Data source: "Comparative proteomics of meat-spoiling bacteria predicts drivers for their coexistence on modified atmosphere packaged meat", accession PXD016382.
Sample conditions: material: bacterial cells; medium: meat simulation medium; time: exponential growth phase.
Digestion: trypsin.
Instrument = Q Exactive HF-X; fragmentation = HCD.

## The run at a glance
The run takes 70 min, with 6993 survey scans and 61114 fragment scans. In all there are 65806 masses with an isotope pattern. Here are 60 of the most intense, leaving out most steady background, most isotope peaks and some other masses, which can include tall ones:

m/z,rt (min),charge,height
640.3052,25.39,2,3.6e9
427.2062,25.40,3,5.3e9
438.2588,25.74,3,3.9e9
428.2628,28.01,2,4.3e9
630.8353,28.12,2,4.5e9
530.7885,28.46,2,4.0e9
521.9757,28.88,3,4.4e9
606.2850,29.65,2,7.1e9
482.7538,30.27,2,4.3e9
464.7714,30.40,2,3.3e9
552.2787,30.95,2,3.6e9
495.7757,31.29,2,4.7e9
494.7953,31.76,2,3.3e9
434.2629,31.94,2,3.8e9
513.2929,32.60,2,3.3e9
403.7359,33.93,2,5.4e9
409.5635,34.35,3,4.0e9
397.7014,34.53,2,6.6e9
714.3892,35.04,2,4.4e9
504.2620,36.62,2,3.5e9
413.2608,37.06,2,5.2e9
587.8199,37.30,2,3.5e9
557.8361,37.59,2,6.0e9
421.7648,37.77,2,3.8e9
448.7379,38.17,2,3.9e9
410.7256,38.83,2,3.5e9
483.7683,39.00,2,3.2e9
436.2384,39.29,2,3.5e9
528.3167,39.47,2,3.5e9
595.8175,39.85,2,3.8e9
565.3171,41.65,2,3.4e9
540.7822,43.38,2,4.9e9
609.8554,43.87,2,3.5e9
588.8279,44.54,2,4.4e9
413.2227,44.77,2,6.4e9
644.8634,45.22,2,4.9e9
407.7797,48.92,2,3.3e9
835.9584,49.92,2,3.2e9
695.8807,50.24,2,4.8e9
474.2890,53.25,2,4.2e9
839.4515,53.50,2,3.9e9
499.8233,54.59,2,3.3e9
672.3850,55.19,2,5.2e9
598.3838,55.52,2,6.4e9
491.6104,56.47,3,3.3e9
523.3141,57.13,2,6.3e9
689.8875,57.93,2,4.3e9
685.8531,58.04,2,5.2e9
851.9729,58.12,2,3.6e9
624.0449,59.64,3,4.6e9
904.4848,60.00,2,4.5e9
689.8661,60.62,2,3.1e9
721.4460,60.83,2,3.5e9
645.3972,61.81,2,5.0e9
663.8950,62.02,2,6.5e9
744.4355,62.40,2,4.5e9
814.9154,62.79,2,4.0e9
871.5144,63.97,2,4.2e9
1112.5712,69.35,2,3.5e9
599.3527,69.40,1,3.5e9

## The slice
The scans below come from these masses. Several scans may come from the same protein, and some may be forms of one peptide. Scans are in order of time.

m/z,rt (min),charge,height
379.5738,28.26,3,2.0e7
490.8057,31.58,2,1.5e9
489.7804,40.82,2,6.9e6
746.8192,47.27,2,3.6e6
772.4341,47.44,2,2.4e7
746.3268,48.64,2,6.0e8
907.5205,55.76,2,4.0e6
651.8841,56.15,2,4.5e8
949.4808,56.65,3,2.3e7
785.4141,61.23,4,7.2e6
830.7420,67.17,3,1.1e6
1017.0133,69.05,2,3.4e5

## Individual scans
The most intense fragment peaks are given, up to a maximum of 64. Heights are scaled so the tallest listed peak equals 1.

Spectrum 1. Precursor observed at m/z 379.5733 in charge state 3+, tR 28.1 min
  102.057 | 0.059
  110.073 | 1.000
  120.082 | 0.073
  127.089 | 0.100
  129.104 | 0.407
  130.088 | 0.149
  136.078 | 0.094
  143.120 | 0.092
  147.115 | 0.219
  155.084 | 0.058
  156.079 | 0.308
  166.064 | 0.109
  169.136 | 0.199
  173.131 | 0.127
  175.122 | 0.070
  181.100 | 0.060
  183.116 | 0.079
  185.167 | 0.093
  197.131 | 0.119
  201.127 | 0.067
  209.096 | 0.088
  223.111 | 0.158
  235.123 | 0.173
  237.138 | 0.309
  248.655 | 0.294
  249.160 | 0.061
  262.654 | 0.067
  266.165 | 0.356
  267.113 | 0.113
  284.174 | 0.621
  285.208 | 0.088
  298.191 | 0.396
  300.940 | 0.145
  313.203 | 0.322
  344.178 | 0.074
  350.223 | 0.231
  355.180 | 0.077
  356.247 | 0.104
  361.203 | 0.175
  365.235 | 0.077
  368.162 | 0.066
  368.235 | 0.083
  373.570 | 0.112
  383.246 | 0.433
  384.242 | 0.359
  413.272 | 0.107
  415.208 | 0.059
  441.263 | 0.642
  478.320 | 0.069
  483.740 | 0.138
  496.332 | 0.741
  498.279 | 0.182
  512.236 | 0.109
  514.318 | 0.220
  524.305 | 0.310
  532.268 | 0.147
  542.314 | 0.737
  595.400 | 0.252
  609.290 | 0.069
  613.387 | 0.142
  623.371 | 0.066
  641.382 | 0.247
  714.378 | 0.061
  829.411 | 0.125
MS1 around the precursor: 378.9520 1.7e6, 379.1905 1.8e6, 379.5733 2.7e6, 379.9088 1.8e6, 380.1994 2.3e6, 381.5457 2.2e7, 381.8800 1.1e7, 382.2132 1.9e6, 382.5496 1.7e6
Candidates, best first:
* RGVAGTVLVHK, probability 99%
Peak annotations:
y1: 147.115
y2: 284.174
y3: 383.246
y4: 496.332
y5: 595.400
b3: 313.203
b4: 384.242
b5: 441.263
b6: 542.314
b7: 641.382
y1-H2O: 129.104
y1-NH3: 130.088
y2-H2O: 266.165
y3-H2O: 365.235
y4-H2O: 478.320
y7-H2O++: 368.235
b6-H2O: 524.305
b6-H2O++: 262.654
b7-H2O: 623.371
a3: 285.208
a4: 356.247
a6: 514.318
a7: 613.387
p-H2O+++: 373.570
TV-CO internal: 173.131
TV-H2O internal: 183.116
TV internal: 201.127
VH internal: 237.138
LVH internal: 350.223
imm(H): 110.073

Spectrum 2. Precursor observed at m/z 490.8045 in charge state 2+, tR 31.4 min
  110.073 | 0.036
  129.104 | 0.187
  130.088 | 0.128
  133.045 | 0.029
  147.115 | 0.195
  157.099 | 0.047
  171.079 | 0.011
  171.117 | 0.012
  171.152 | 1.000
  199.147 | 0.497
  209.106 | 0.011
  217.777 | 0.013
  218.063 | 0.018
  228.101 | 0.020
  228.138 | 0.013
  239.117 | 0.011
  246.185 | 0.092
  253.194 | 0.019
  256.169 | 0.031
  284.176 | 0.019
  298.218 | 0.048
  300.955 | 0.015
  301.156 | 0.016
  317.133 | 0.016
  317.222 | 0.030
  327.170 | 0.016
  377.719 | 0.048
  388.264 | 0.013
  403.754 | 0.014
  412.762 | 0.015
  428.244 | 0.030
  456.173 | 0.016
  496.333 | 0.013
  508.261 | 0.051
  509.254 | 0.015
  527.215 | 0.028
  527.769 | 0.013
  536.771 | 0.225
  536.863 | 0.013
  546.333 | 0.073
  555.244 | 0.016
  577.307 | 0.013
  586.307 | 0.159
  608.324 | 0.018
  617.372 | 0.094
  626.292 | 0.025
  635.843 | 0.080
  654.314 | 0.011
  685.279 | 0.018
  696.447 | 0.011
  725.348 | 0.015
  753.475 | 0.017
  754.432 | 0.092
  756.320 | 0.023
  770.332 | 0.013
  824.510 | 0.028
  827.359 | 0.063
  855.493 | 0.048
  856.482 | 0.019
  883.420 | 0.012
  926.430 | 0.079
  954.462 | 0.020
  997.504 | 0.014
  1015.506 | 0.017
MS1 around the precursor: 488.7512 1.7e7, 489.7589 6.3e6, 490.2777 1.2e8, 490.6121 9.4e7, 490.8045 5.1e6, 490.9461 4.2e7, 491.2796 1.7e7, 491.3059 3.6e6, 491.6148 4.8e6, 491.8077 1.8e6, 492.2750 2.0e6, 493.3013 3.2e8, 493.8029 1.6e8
Compared with scan 1, the neutral mass is about 156.10 Da lighter. Recurring here: scan 1's y1, y2 and y4. Shifted by that mass: that scan's b3 to 157.099 (b2 here), b4 to 228.138 (b3 here).
Candidates, best first:
* GVAGTVLVHK, probability 99%
Peak annotations:
y1: 147.115
y2: 284.176
y4: 496.333
y6: 696.447
y7: 753.475
y8: 824.510
y8++: 412.762
b2: 157.099
b3: 228.138
y1-NH3: 130.088
y8-H2O++: 403.754
a2: 129.104
imm(H): 110.073
Probably mixed in: VVVVGC(cam)THAGTAAVK, 3+, precursor 490.28. Ions: b2 199.147, y2 246.185, b3 298.218, y3 317.222, y4 388.264, y6 546.333, y7 617.372, y8 754.432

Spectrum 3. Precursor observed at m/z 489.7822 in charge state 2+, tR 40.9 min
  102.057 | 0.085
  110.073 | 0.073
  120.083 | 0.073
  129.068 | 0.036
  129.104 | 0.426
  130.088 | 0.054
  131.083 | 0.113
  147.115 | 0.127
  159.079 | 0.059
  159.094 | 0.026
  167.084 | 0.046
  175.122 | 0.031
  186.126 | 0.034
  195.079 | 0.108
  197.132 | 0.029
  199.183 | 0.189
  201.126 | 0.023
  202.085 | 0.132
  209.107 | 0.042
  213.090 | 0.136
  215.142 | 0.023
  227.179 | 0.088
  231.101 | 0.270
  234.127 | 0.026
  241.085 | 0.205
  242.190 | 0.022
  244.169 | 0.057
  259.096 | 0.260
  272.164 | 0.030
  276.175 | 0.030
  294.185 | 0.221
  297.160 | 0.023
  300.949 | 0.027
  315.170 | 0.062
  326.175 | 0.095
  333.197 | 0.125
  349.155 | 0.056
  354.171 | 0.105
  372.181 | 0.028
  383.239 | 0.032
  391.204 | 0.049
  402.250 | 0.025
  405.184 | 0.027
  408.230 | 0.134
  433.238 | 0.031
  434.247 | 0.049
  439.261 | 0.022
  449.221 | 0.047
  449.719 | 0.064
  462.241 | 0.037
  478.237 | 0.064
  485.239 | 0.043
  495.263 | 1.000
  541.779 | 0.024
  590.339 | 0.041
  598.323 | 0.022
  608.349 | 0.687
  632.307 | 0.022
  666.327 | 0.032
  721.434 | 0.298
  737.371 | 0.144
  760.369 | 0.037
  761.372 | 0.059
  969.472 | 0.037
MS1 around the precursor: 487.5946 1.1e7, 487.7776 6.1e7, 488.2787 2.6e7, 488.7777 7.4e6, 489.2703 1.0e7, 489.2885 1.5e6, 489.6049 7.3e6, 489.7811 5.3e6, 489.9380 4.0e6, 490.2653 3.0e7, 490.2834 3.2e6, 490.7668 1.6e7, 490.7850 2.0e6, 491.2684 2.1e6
Candidates, best first:
* LKAAFDWK, probability 90%
Peak annotations:
y1: 147.115
y2: 333.197
y6: 737.371
y7++: 433.238
b2: 242.190
y1-H2O: 129.104
y1-NH3: 130.088
b6-NH3++: 315.170
imm(F): 120.083
imm(W): 159.094
Probably mixed in: SALLIAHQDDINR, 3+, precursor 489.27. Ions: b2 159.079, y1 175.122, b3 272.164, y3 402.250, y5 632.307, y6 760.369

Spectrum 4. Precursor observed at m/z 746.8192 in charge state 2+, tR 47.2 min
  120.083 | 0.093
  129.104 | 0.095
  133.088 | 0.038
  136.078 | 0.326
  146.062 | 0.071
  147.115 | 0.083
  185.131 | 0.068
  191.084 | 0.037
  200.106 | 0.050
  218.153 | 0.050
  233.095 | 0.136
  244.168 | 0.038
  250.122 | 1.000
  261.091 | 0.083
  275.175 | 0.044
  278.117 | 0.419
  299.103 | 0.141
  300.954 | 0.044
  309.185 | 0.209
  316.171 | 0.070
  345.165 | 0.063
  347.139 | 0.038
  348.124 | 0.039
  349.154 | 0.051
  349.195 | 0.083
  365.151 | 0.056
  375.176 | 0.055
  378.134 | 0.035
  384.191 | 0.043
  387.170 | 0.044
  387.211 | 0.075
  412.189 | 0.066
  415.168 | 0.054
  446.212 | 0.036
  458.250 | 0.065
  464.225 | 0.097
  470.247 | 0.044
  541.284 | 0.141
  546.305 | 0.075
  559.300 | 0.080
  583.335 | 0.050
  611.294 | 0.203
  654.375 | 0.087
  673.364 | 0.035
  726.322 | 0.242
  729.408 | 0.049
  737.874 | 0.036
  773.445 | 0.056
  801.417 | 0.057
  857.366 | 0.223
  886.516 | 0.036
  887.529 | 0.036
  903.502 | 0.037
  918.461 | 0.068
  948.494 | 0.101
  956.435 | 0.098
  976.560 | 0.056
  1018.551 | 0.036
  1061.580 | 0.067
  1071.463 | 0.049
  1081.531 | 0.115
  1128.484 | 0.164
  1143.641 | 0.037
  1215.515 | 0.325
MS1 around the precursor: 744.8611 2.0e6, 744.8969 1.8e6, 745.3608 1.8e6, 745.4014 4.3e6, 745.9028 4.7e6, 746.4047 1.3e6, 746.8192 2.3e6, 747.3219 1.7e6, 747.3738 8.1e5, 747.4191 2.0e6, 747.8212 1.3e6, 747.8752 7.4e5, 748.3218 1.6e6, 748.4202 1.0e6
Candidates, best first:
* NYSGDVMN(deam)FDMAK, probability 99%
Peak annotations:
y1: 147.115
y2: 218.153
y3: 349.195
y4: 464.225
y5: 611.294
y6: 726.322
y7: 857.366
y8: 956.435
y9: 1071.463
y10: 1128.484
y11: 1215.515
b2: 278.117
b3: 365.151
y1-H2O: 129.104
y4-H2O: 446.212
b2-NH3: 261.091
b3-H2O: 347.139
b3-NH3: 348.124
a2: 250.122
N(deam)FD internal: 378.134
imm(F): 120.083
imm(Y): 136.078

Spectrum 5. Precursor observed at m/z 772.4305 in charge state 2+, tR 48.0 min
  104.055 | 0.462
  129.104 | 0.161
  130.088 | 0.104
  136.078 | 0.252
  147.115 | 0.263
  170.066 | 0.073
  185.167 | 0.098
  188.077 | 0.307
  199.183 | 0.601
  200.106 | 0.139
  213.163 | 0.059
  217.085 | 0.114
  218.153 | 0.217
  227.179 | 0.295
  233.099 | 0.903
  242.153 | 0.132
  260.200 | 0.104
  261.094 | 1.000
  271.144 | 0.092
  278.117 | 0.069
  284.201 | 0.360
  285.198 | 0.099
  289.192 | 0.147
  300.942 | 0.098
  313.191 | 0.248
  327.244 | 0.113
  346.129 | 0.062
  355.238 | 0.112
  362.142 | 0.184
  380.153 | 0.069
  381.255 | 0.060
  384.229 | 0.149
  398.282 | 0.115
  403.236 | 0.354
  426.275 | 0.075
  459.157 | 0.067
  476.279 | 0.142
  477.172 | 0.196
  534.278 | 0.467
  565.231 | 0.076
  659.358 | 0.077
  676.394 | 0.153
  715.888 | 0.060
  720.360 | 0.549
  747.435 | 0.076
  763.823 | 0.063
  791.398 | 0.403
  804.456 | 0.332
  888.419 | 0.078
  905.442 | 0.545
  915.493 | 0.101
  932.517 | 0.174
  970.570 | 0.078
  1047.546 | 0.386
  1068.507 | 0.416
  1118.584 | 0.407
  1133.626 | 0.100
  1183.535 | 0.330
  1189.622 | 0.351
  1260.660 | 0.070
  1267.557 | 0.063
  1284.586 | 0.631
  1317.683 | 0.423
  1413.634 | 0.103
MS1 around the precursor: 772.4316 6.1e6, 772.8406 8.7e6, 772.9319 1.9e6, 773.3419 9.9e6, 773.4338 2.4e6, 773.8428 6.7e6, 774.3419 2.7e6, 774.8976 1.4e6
Candidates, best first:
* ILGAAADQGASLSEIK, probability 99%
Peak annotations:
y1: 147.115
y2: 260.200
y4: 476.279
y6: 676.394
y7: 747.435
y8: 804.456
y9: 932.517
y10: 1047.546
y11: 1118.584
y12: 1189.622
y13: 1260.660
y14: 1317.683
y15++: 715.888
b2: 227.179
b3: 284.201
b4: 355.238
b5: 426.275
y1-H2O: 129.104
y1-NH3: 130.088
y9-NH3: 915.493
a2: 199.183
a4: 327.244
a5: 398.282
GAA internal: 200.106
LGA internal: 242.153
GAAA internal: 271.144
LGAA internal: 313.191
Probably mixed in: METDYNAWMNAAK, 2+, precursor 772.84. Ions: y2 218.153, b2 261.094, y3 289.192, b3 362.142, y4 403.236, b4 477.172, y5 534.278, y6 720.360, y7 791.398, y8 905.442, y9 1068.507, y10 1183.535, y11 1284.586, y12 1413.634

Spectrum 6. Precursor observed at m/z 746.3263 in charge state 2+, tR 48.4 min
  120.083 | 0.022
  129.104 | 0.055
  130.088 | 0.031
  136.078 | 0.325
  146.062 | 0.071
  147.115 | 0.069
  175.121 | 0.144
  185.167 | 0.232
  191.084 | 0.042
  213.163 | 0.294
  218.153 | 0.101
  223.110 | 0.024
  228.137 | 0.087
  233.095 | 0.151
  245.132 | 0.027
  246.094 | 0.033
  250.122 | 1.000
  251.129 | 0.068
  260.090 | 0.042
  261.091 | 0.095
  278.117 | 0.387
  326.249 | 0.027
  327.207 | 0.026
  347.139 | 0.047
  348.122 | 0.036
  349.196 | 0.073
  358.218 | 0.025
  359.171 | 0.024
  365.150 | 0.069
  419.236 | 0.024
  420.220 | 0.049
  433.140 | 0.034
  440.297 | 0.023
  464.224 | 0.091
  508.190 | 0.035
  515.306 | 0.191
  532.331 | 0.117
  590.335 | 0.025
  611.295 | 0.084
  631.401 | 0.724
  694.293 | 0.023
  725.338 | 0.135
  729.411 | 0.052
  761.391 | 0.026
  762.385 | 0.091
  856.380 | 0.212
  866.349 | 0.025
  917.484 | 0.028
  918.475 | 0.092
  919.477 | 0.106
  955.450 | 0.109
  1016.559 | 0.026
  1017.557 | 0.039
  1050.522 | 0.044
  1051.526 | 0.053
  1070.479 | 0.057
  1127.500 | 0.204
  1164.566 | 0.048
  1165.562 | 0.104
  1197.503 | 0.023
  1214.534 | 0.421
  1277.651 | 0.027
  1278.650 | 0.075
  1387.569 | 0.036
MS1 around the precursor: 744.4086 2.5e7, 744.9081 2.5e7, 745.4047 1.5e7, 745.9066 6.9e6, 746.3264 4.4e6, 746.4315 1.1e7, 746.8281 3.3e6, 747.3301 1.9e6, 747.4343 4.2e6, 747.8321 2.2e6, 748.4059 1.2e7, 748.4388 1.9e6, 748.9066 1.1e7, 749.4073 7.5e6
Relative to scan 4, this peptide measures about 0.99 Da lighter. Recurring here: that scan's b2, b3, y1, y2, y3, y4 and y5. Shifted by that mass: that scan's y6 to 725.338, y7 to 856.380, y8 to 955.450, y9 to 1070.479, y10 to 1127.500.
Candidates, best first:
* NYSGDVMNFDMAK, probability 99%
Peak annotations:
y1: 147.115
y2: 218.153
y3: 349.196
y4: 464.224
y5: 611.295
y6: 725.338
y7: 856.380
y8: 955.450
y9: 1070.479
y10: 1127.500
y11: 1214.534
b2: 278.117
b3: 365.150
y1-H2O: 129.104
y1-NH3: 130.088
y11-NH3: 1197.503
b2-NH3: 261.091
b3-H2O: 347.139
b3-NH3: 348.122
a2: 250.122
MN internal: 246.094
SGD internal: 260.090
MNFD internal: 508.190
imm(F): 120.083
imm(Y): 136.078

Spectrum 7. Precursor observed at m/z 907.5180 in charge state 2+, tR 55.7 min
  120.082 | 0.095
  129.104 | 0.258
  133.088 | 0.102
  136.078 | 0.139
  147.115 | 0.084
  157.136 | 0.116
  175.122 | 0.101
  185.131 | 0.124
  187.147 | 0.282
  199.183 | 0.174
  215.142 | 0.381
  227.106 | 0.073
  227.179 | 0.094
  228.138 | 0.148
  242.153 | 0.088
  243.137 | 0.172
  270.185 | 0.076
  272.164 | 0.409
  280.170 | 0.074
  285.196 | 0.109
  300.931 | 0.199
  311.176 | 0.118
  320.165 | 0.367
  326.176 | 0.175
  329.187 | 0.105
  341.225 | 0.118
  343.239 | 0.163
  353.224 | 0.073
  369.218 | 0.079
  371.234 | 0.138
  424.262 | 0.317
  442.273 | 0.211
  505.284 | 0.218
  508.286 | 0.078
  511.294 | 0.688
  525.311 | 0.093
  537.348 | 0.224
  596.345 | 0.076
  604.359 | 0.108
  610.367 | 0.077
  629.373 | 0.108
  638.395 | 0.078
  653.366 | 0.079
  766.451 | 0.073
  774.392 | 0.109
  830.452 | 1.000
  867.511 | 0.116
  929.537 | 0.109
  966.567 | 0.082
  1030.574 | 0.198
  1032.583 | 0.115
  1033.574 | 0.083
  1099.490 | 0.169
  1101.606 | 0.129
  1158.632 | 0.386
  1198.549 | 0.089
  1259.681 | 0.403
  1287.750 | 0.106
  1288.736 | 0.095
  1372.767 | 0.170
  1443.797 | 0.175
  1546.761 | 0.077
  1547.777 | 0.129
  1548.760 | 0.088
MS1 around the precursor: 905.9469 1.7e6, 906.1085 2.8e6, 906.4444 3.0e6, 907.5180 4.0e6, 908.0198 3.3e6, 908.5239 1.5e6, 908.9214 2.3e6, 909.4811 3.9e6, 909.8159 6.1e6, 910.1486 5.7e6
Candidates, best first:
* TIGVALTGATVPEVGKPGF, probability 99%
Peak annotations:
y3: 320.165
y5: 505.284
y6: 604.359
y8: 830.452
y10: 1030.574
y11: 1101.606
y12: 1158.632
y13: 1259.681
y14: 1372.767
y15: 1443.797
b2: 215.142
b3: 272.164
b4: 371.234
b5: 442.273
b4-H2O: 353.224
b5-H2O: 424.262
b6-H2O: 537.348
b7-H2O: 638.395
b9-H2O: 766.451
b10-H2O: 867.511
b11-H2O: 966.567
a2: 187.147
a4: 343.239
AL-CO internal: 157.136
AL internal: 185.131
PE internal: 227.106
GVA internal: 228.138
IGV internal: 270.185
VGK internal: 285.196
VPE internal: 326.176
GATV internal: 329.187
IGVA internal: 341.225
ATVP internal: 369.218
PEVGK internal: 511.294
imm(F): 120.082

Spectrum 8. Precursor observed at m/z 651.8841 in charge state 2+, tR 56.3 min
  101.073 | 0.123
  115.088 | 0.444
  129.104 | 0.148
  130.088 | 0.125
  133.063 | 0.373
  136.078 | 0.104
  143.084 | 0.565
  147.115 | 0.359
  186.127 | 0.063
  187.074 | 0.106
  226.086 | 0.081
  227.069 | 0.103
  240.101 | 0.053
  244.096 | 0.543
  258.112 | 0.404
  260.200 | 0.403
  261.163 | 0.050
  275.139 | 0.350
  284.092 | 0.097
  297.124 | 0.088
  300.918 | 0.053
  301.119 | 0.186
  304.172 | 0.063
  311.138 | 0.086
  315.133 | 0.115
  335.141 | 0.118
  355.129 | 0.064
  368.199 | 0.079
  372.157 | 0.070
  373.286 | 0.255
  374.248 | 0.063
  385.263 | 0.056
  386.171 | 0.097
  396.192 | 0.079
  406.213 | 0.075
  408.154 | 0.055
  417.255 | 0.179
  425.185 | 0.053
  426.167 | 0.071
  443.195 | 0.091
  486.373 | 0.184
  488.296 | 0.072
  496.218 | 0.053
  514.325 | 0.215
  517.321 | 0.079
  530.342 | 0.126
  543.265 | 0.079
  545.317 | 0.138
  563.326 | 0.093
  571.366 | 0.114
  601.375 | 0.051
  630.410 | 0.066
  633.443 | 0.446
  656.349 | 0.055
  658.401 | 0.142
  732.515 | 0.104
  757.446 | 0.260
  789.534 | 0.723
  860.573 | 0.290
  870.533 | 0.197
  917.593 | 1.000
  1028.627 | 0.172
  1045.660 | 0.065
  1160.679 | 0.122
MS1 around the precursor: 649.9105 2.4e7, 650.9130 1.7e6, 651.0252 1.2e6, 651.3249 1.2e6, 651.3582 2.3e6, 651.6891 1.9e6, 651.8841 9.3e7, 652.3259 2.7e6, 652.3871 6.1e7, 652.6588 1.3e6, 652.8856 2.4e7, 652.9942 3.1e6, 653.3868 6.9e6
Candidates, best first:
* AADQGAGVFLIIK, probability 99%
Peak annotations:
y1: 147.115
y2: 260.200
y3: 373.286
y4: 486.373
y5: 633.443
y6: 732.515
y7: 789.534
y8: 860.573
y9: 917.593
y10: 1045.660
y11: 1160.679
b2: 143.084
b3: 258.112
b4: 386.171
b5: 443.195
y1-H2O: 129.104
y1-NH3: 130.088
y10-NH3: 1028.627
b3-H2O: 240.101
b5-H2O: 425.185
b5-NH3: 426.167
b6-H2O: 496.218
a2: 115.088
AD internal: 187.074
DQ internal: 244.096
FL internal: 261.163
DQG internal: 301.119
GVF internal: 304.172
ADQ internal: 315.133
ADQG internal: 372.157
FLI internal: 374.248
GVFL internal: 417.255
imm(Q): 101.073

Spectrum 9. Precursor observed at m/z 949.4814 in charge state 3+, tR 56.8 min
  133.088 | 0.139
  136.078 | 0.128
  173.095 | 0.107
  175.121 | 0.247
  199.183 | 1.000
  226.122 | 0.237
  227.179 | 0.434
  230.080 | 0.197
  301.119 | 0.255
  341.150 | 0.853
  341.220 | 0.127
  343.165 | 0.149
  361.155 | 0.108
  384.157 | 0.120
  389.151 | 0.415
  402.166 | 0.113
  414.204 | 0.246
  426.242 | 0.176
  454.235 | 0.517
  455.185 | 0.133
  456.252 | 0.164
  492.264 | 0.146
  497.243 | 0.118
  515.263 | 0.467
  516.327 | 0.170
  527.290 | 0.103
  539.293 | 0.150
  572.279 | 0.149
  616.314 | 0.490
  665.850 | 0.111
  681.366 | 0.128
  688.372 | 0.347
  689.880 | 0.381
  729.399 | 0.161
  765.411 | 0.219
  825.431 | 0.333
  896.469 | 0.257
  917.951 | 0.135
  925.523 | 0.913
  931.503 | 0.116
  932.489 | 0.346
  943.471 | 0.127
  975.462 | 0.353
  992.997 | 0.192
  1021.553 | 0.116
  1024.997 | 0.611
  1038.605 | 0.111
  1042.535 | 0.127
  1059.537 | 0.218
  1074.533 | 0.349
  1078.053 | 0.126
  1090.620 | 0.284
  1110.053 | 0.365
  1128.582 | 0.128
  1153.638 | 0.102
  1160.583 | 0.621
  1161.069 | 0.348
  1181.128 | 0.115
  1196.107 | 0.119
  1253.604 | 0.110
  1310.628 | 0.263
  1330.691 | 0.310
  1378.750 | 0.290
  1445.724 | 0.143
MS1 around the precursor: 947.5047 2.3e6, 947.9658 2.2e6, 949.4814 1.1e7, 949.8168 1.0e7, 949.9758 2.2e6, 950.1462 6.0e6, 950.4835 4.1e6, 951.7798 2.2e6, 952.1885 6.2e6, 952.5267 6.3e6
Candidates, best first:
* IINDATAVVDEM(ox)LDGLTYAHGDLVER, probability 99%
Peak annotations:
y1: 175.121
y6: 688.372
y7: 825.431
y8: 896.469
y9: 1059.537
y10: 1160.583
y12: 1330.691
y12++: 665.850
y13: 1445.724
y16++: 917.951
y17++: 975.462
y18++: 1024.997
y19++: 1074.533
y20++: 1110.053
y23++: 1253.604
y24++: 1310.628
b2: 227.179
b3: 341.220
b4: 456.252
b5: 527.290
y10-NH3++: 572.279
y18-CH4SO++: 992.997
y19-CH4SO++: 1042.535
y20-CH4SO++: 1078.053
b7-H2O: 681.366
a2: 199.183
p-H2O+++: 943.471
AT internal: 173.095
ND internal: 230.080
NDA internal: 301.119
IND internal: 343.165
NDAT internal: 402.166
INDA internal: 414.204
imm(Y): 136.078

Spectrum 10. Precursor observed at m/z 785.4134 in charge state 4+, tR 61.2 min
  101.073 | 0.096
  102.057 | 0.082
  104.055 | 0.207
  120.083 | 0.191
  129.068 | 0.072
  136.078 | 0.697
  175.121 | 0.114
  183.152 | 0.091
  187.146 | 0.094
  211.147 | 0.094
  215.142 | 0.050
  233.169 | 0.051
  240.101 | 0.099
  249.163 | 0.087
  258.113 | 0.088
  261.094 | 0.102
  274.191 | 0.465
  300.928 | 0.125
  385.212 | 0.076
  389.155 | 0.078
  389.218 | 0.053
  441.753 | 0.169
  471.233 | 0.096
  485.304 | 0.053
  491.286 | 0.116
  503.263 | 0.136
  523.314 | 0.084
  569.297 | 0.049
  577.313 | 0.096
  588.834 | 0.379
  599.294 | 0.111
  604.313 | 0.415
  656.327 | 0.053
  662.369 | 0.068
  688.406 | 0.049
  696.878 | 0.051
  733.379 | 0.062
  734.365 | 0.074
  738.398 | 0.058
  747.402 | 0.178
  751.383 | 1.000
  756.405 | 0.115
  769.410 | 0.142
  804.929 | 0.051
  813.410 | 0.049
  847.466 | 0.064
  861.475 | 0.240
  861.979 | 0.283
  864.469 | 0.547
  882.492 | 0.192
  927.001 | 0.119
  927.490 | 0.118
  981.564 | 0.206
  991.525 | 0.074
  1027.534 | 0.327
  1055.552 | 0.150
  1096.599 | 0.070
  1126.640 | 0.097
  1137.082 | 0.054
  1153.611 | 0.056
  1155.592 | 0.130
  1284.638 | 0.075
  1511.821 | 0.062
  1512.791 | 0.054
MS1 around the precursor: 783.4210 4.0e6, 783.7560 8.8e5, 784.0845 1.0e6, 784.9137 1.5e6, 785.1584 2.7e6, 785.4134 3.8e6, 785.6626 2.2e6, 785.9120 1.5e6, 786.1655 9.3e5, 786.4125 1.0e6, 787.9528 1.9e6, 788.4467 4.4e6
Candidates, best first:
* KGDHFALLVN(deam)GLGSTPLMEQYIFTNDVR isolated at M+2, probability 90%
Peak annotations:
y1: 175.121
y2: 274.191
y3: 389.218
y4: 503.263
y5: 604.313
y6: 751.383
y7: 864.469
y8: 1027.534
y9: 1155.592
y10: 1284.638
y13++: 813.410
b6: 656.327
b7: 769.410
b8: 882.492
b8++: 441.753
b9: 981.564
b9++: 491.286
b10: 1096.599
b11: 1153.611
b11++: 577.313
b11+++: 385.212
b13++: 662.369
b15: 1511.821
b15++: 756.405
b16++: 804.929
b17++: 861.475
b18++: 927.001
b19++: 991.525
b20++: 1055.552
b21++: 1137.082
y6-H2O: 733.379
y6-NH3: 734.365
y9-H2O++: 569.297
b14-H2O++: 696.878
b15-H2O++: 747.402
PL-CO internal: 183.152
PL internal: 211.147
EQ-H2O internal: 240.101
EQ internal: 258.113
ME internal: 261.094
MEQ internal: 389.155
PLME internal: 471.233
PLMEQ internal: 599.294
imm(Q): 101.073
imm(E): 102.057
imm(M): 104.055
imm(F): 120.083
imm(Y): 136.078
b17++ isotope: 861.979

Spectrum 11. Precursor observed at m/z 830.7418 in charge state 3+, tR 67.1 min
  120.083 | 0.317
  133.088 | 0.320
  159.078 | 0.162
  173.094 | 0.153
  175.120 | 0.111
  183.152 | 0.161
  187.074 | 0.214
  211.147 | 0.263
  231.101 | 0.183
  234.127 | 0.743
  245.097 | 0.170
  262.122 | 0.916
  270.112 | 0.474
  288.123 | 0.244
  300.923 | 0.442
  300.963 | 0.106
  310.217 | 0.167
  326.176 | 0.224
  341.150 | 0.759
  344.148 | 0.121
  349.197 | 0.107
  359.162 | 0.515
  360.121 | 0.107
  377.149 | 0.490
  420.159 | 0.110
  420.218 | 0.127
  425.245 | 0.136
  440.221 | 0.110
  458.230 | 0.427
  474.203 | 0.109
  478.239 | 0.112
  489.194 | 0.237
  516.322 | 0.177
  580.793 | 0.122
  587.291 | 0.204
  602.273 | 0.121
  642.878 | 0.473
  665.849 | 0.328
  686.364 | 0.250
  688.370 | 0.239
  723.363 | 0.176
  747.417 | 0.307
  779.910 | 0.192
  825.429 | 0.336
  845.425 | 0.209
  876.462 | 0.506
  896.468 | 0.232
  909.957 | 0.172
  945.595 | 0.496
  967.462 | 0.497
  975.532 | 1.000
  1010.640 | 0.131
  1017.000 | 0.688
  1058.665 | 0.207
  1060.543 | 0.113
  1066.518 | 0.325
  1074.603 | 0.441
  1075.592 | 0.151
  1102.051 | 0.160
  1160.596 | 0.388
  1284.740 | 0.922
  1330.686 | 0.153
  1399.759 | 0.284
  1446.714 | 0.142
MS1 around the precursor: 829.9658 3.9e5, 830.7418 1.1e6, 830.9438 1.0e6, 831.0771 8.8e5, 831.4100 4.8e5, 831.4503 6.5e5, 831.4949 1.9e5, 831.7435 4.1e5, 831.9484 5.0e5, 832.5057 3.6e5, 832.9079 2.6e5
Compared with scan 9, this peptide measures about 356.22 Da lighter. The peaks in common include scan 9's y1, y6, y7, y8, y10, y12 and y12++.
Candidates, best first:
* DATAVVDEMLDGLTYAHGDLVER, probability 99%
Peak annotations:
y1: 175.120
y4: 516.322
y6: 688.370
y7: 825.429
y8: 896.468
y10: 1160.596
y10++: 580.793
y12: 1330.686
y12++: 665.849
y13++: 723.363
y14++: 779.910
y15++: 845.425
y16++: 909.957
y17++: 967.462
y18++: 1017.000
y19++: 1066.518
y20++: 1102.051
b2: 187.074
b3: 288.123
b4: 359.162
b5: 458.230
b3-H2O: 270.112
b4-H2O: 341.150
b5-H2O: 440.221
a2: 159.078
VDE internal: 344.148

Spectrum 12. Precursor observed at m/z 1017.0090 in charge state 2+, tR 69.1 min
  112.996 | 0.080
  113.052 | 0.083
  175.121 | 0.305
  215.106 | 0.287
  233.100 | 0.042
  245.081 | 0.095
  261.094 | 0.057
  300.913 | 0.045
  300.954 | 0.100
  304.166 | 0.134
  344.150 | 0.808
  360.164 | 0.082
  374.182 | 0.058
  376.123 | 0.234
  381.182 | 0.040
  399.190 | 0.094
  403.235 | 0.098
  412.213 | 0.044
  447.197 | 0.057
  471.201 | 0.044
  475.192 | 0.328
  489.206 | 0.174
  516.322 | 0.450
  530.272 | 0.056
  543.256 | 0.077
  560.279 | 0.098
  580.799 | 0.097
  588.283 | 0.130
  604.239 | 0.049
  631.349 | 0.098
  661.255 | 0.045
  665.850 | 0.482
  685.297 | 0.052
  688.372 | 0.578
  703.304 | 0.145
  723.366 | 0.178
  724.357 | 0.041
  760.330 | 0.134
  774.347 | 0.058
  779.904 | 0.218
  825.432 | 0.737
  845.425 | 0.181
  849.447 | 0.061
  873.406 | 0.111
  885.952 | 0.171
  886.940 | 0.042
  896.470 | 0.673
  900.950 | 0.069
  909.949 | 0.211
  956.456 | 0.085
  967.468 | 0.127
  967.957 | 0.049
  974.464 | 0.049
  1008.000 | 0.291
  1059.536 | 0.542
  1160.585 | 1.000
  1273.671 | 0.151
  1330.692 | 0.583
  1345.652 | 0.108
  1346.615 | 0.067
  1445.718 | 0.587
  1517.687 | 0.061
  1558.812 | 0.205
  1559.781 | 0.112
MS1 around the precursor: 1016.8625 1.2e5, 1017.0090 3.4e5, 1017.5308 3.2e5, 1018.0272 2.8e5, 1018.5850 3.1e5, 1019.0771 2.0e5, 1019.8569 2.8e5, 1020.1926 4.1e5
Relative to scan 11, the neutral mass is about 457.20 Da lighter. The peaks in common include that scan's y10++, y12, y12++, y13++, y14++, y15++, y16++ and y17++.
Candidates, best first:
* VDEMLDGLTYAHGDLVER, probability 90%
Peak annotations:
y1: 175.121
y2: 304.166
y3: 403.235
y4: 516.322
y5: 631.349
y6: 688.372
y7: 825.432
y8: 896.470
y9: 1059.536
y9++: 530.272
y10: 1160.585
y10++: 580.799
y11: 1273.671
y12: 1330.692
y12++: 665.850
y13: 1445.718
y13++: 723.366
y14: 1558.812
y14++: 779.904
y15++: 845.425
y16++: 909.949
y17++: 967.468
b2: 215.106
b3: 344.150
b4: 475.192
b5: 588.283
b6: 703.304
b7: 760.330
b8: 873.406
b9: 974.464
b14: 1517.687
y16-H2O++: 900.950
b6-H2O: 685.297
b9-H2O: 956.456
a4: 447.197
a5: 560.279
p-H2O++: 1008.000
EM-CO internal: 233.100
DE internal: 245.081
EM internal: 261.094
MLD internal: 360.164
EML internal: 374.182
DEM internal: 376.123
DEML internal: 489.206

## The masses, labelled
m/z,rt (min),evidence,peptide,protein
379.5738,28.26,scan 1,RGVAGTVLVHK,DhaKLM operon coactivator DhaQ (A0A4R9CMS6)
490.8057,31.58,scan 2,GVAGTVLVHK,DhaKLM operon coactivator DhaQ (A0A4R9CMS6)
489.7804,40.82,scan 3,LKAAFDWK,DhaKLM operon coactivator DhaQ (A0A4R9CMS6)
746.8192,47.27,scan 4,NYSGDVMN(deam)FDMAK,DhaKLM operon coactivator DhaQ (A0A4R9CMS6)
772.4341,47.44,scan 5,ILGAAADQGASLSEIK,DhaKLM operon coactivator DhaQ (A0A4R9CMS6)
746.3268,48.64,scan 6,NYSGDVMNFDMAK,DhaKLM operon coactivator DhaQ (A0A4R9CMS6)
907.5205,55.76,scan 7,TIGVALTGATVPEVGKPGF,DhaKLM operon coactivator DhaQ (A0A4R9CMS6)
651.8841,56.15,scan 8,AADQGAGVFLIIK,DhaKLM operon coactivator DhaQ (A0A4R9CMS6)
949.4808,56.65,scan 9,IINDATAVVDEM(ox)LDGLTYAHGDLVER,DhaKLM operon coactivator DhaQ (A0A4R9CMS6)
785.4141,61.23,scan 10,KGDHFALLVN(deam)GLGSTPLMEQYIFTNDVR isolated at M+2,DhaKLM operon coactivator DhaQ (A0A4R9CMS6)
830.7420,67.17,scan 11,DATAVVDEMLDGLTYAHGDLVER,DhaKLM operon coactivator DhaQ (A0A4R9CMS6)
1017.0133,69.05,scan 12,VDEMLDGLTYAHGDLVER,DhaKLM operon coactivator DhaQ (A0A4R9CMS6)

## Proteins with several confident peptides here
- Scans 1, 2, 3, 4, 5, 6, 7, 8, 9, 10, 11 and 12: 11 peptides of DhaKLM operon coactivator DhaQ (CKN69_02455, A0A4R9CMS6). These scans cover residues 4-29, 92-117, 148-174, 186-204 and 242-277 of its 329 residues.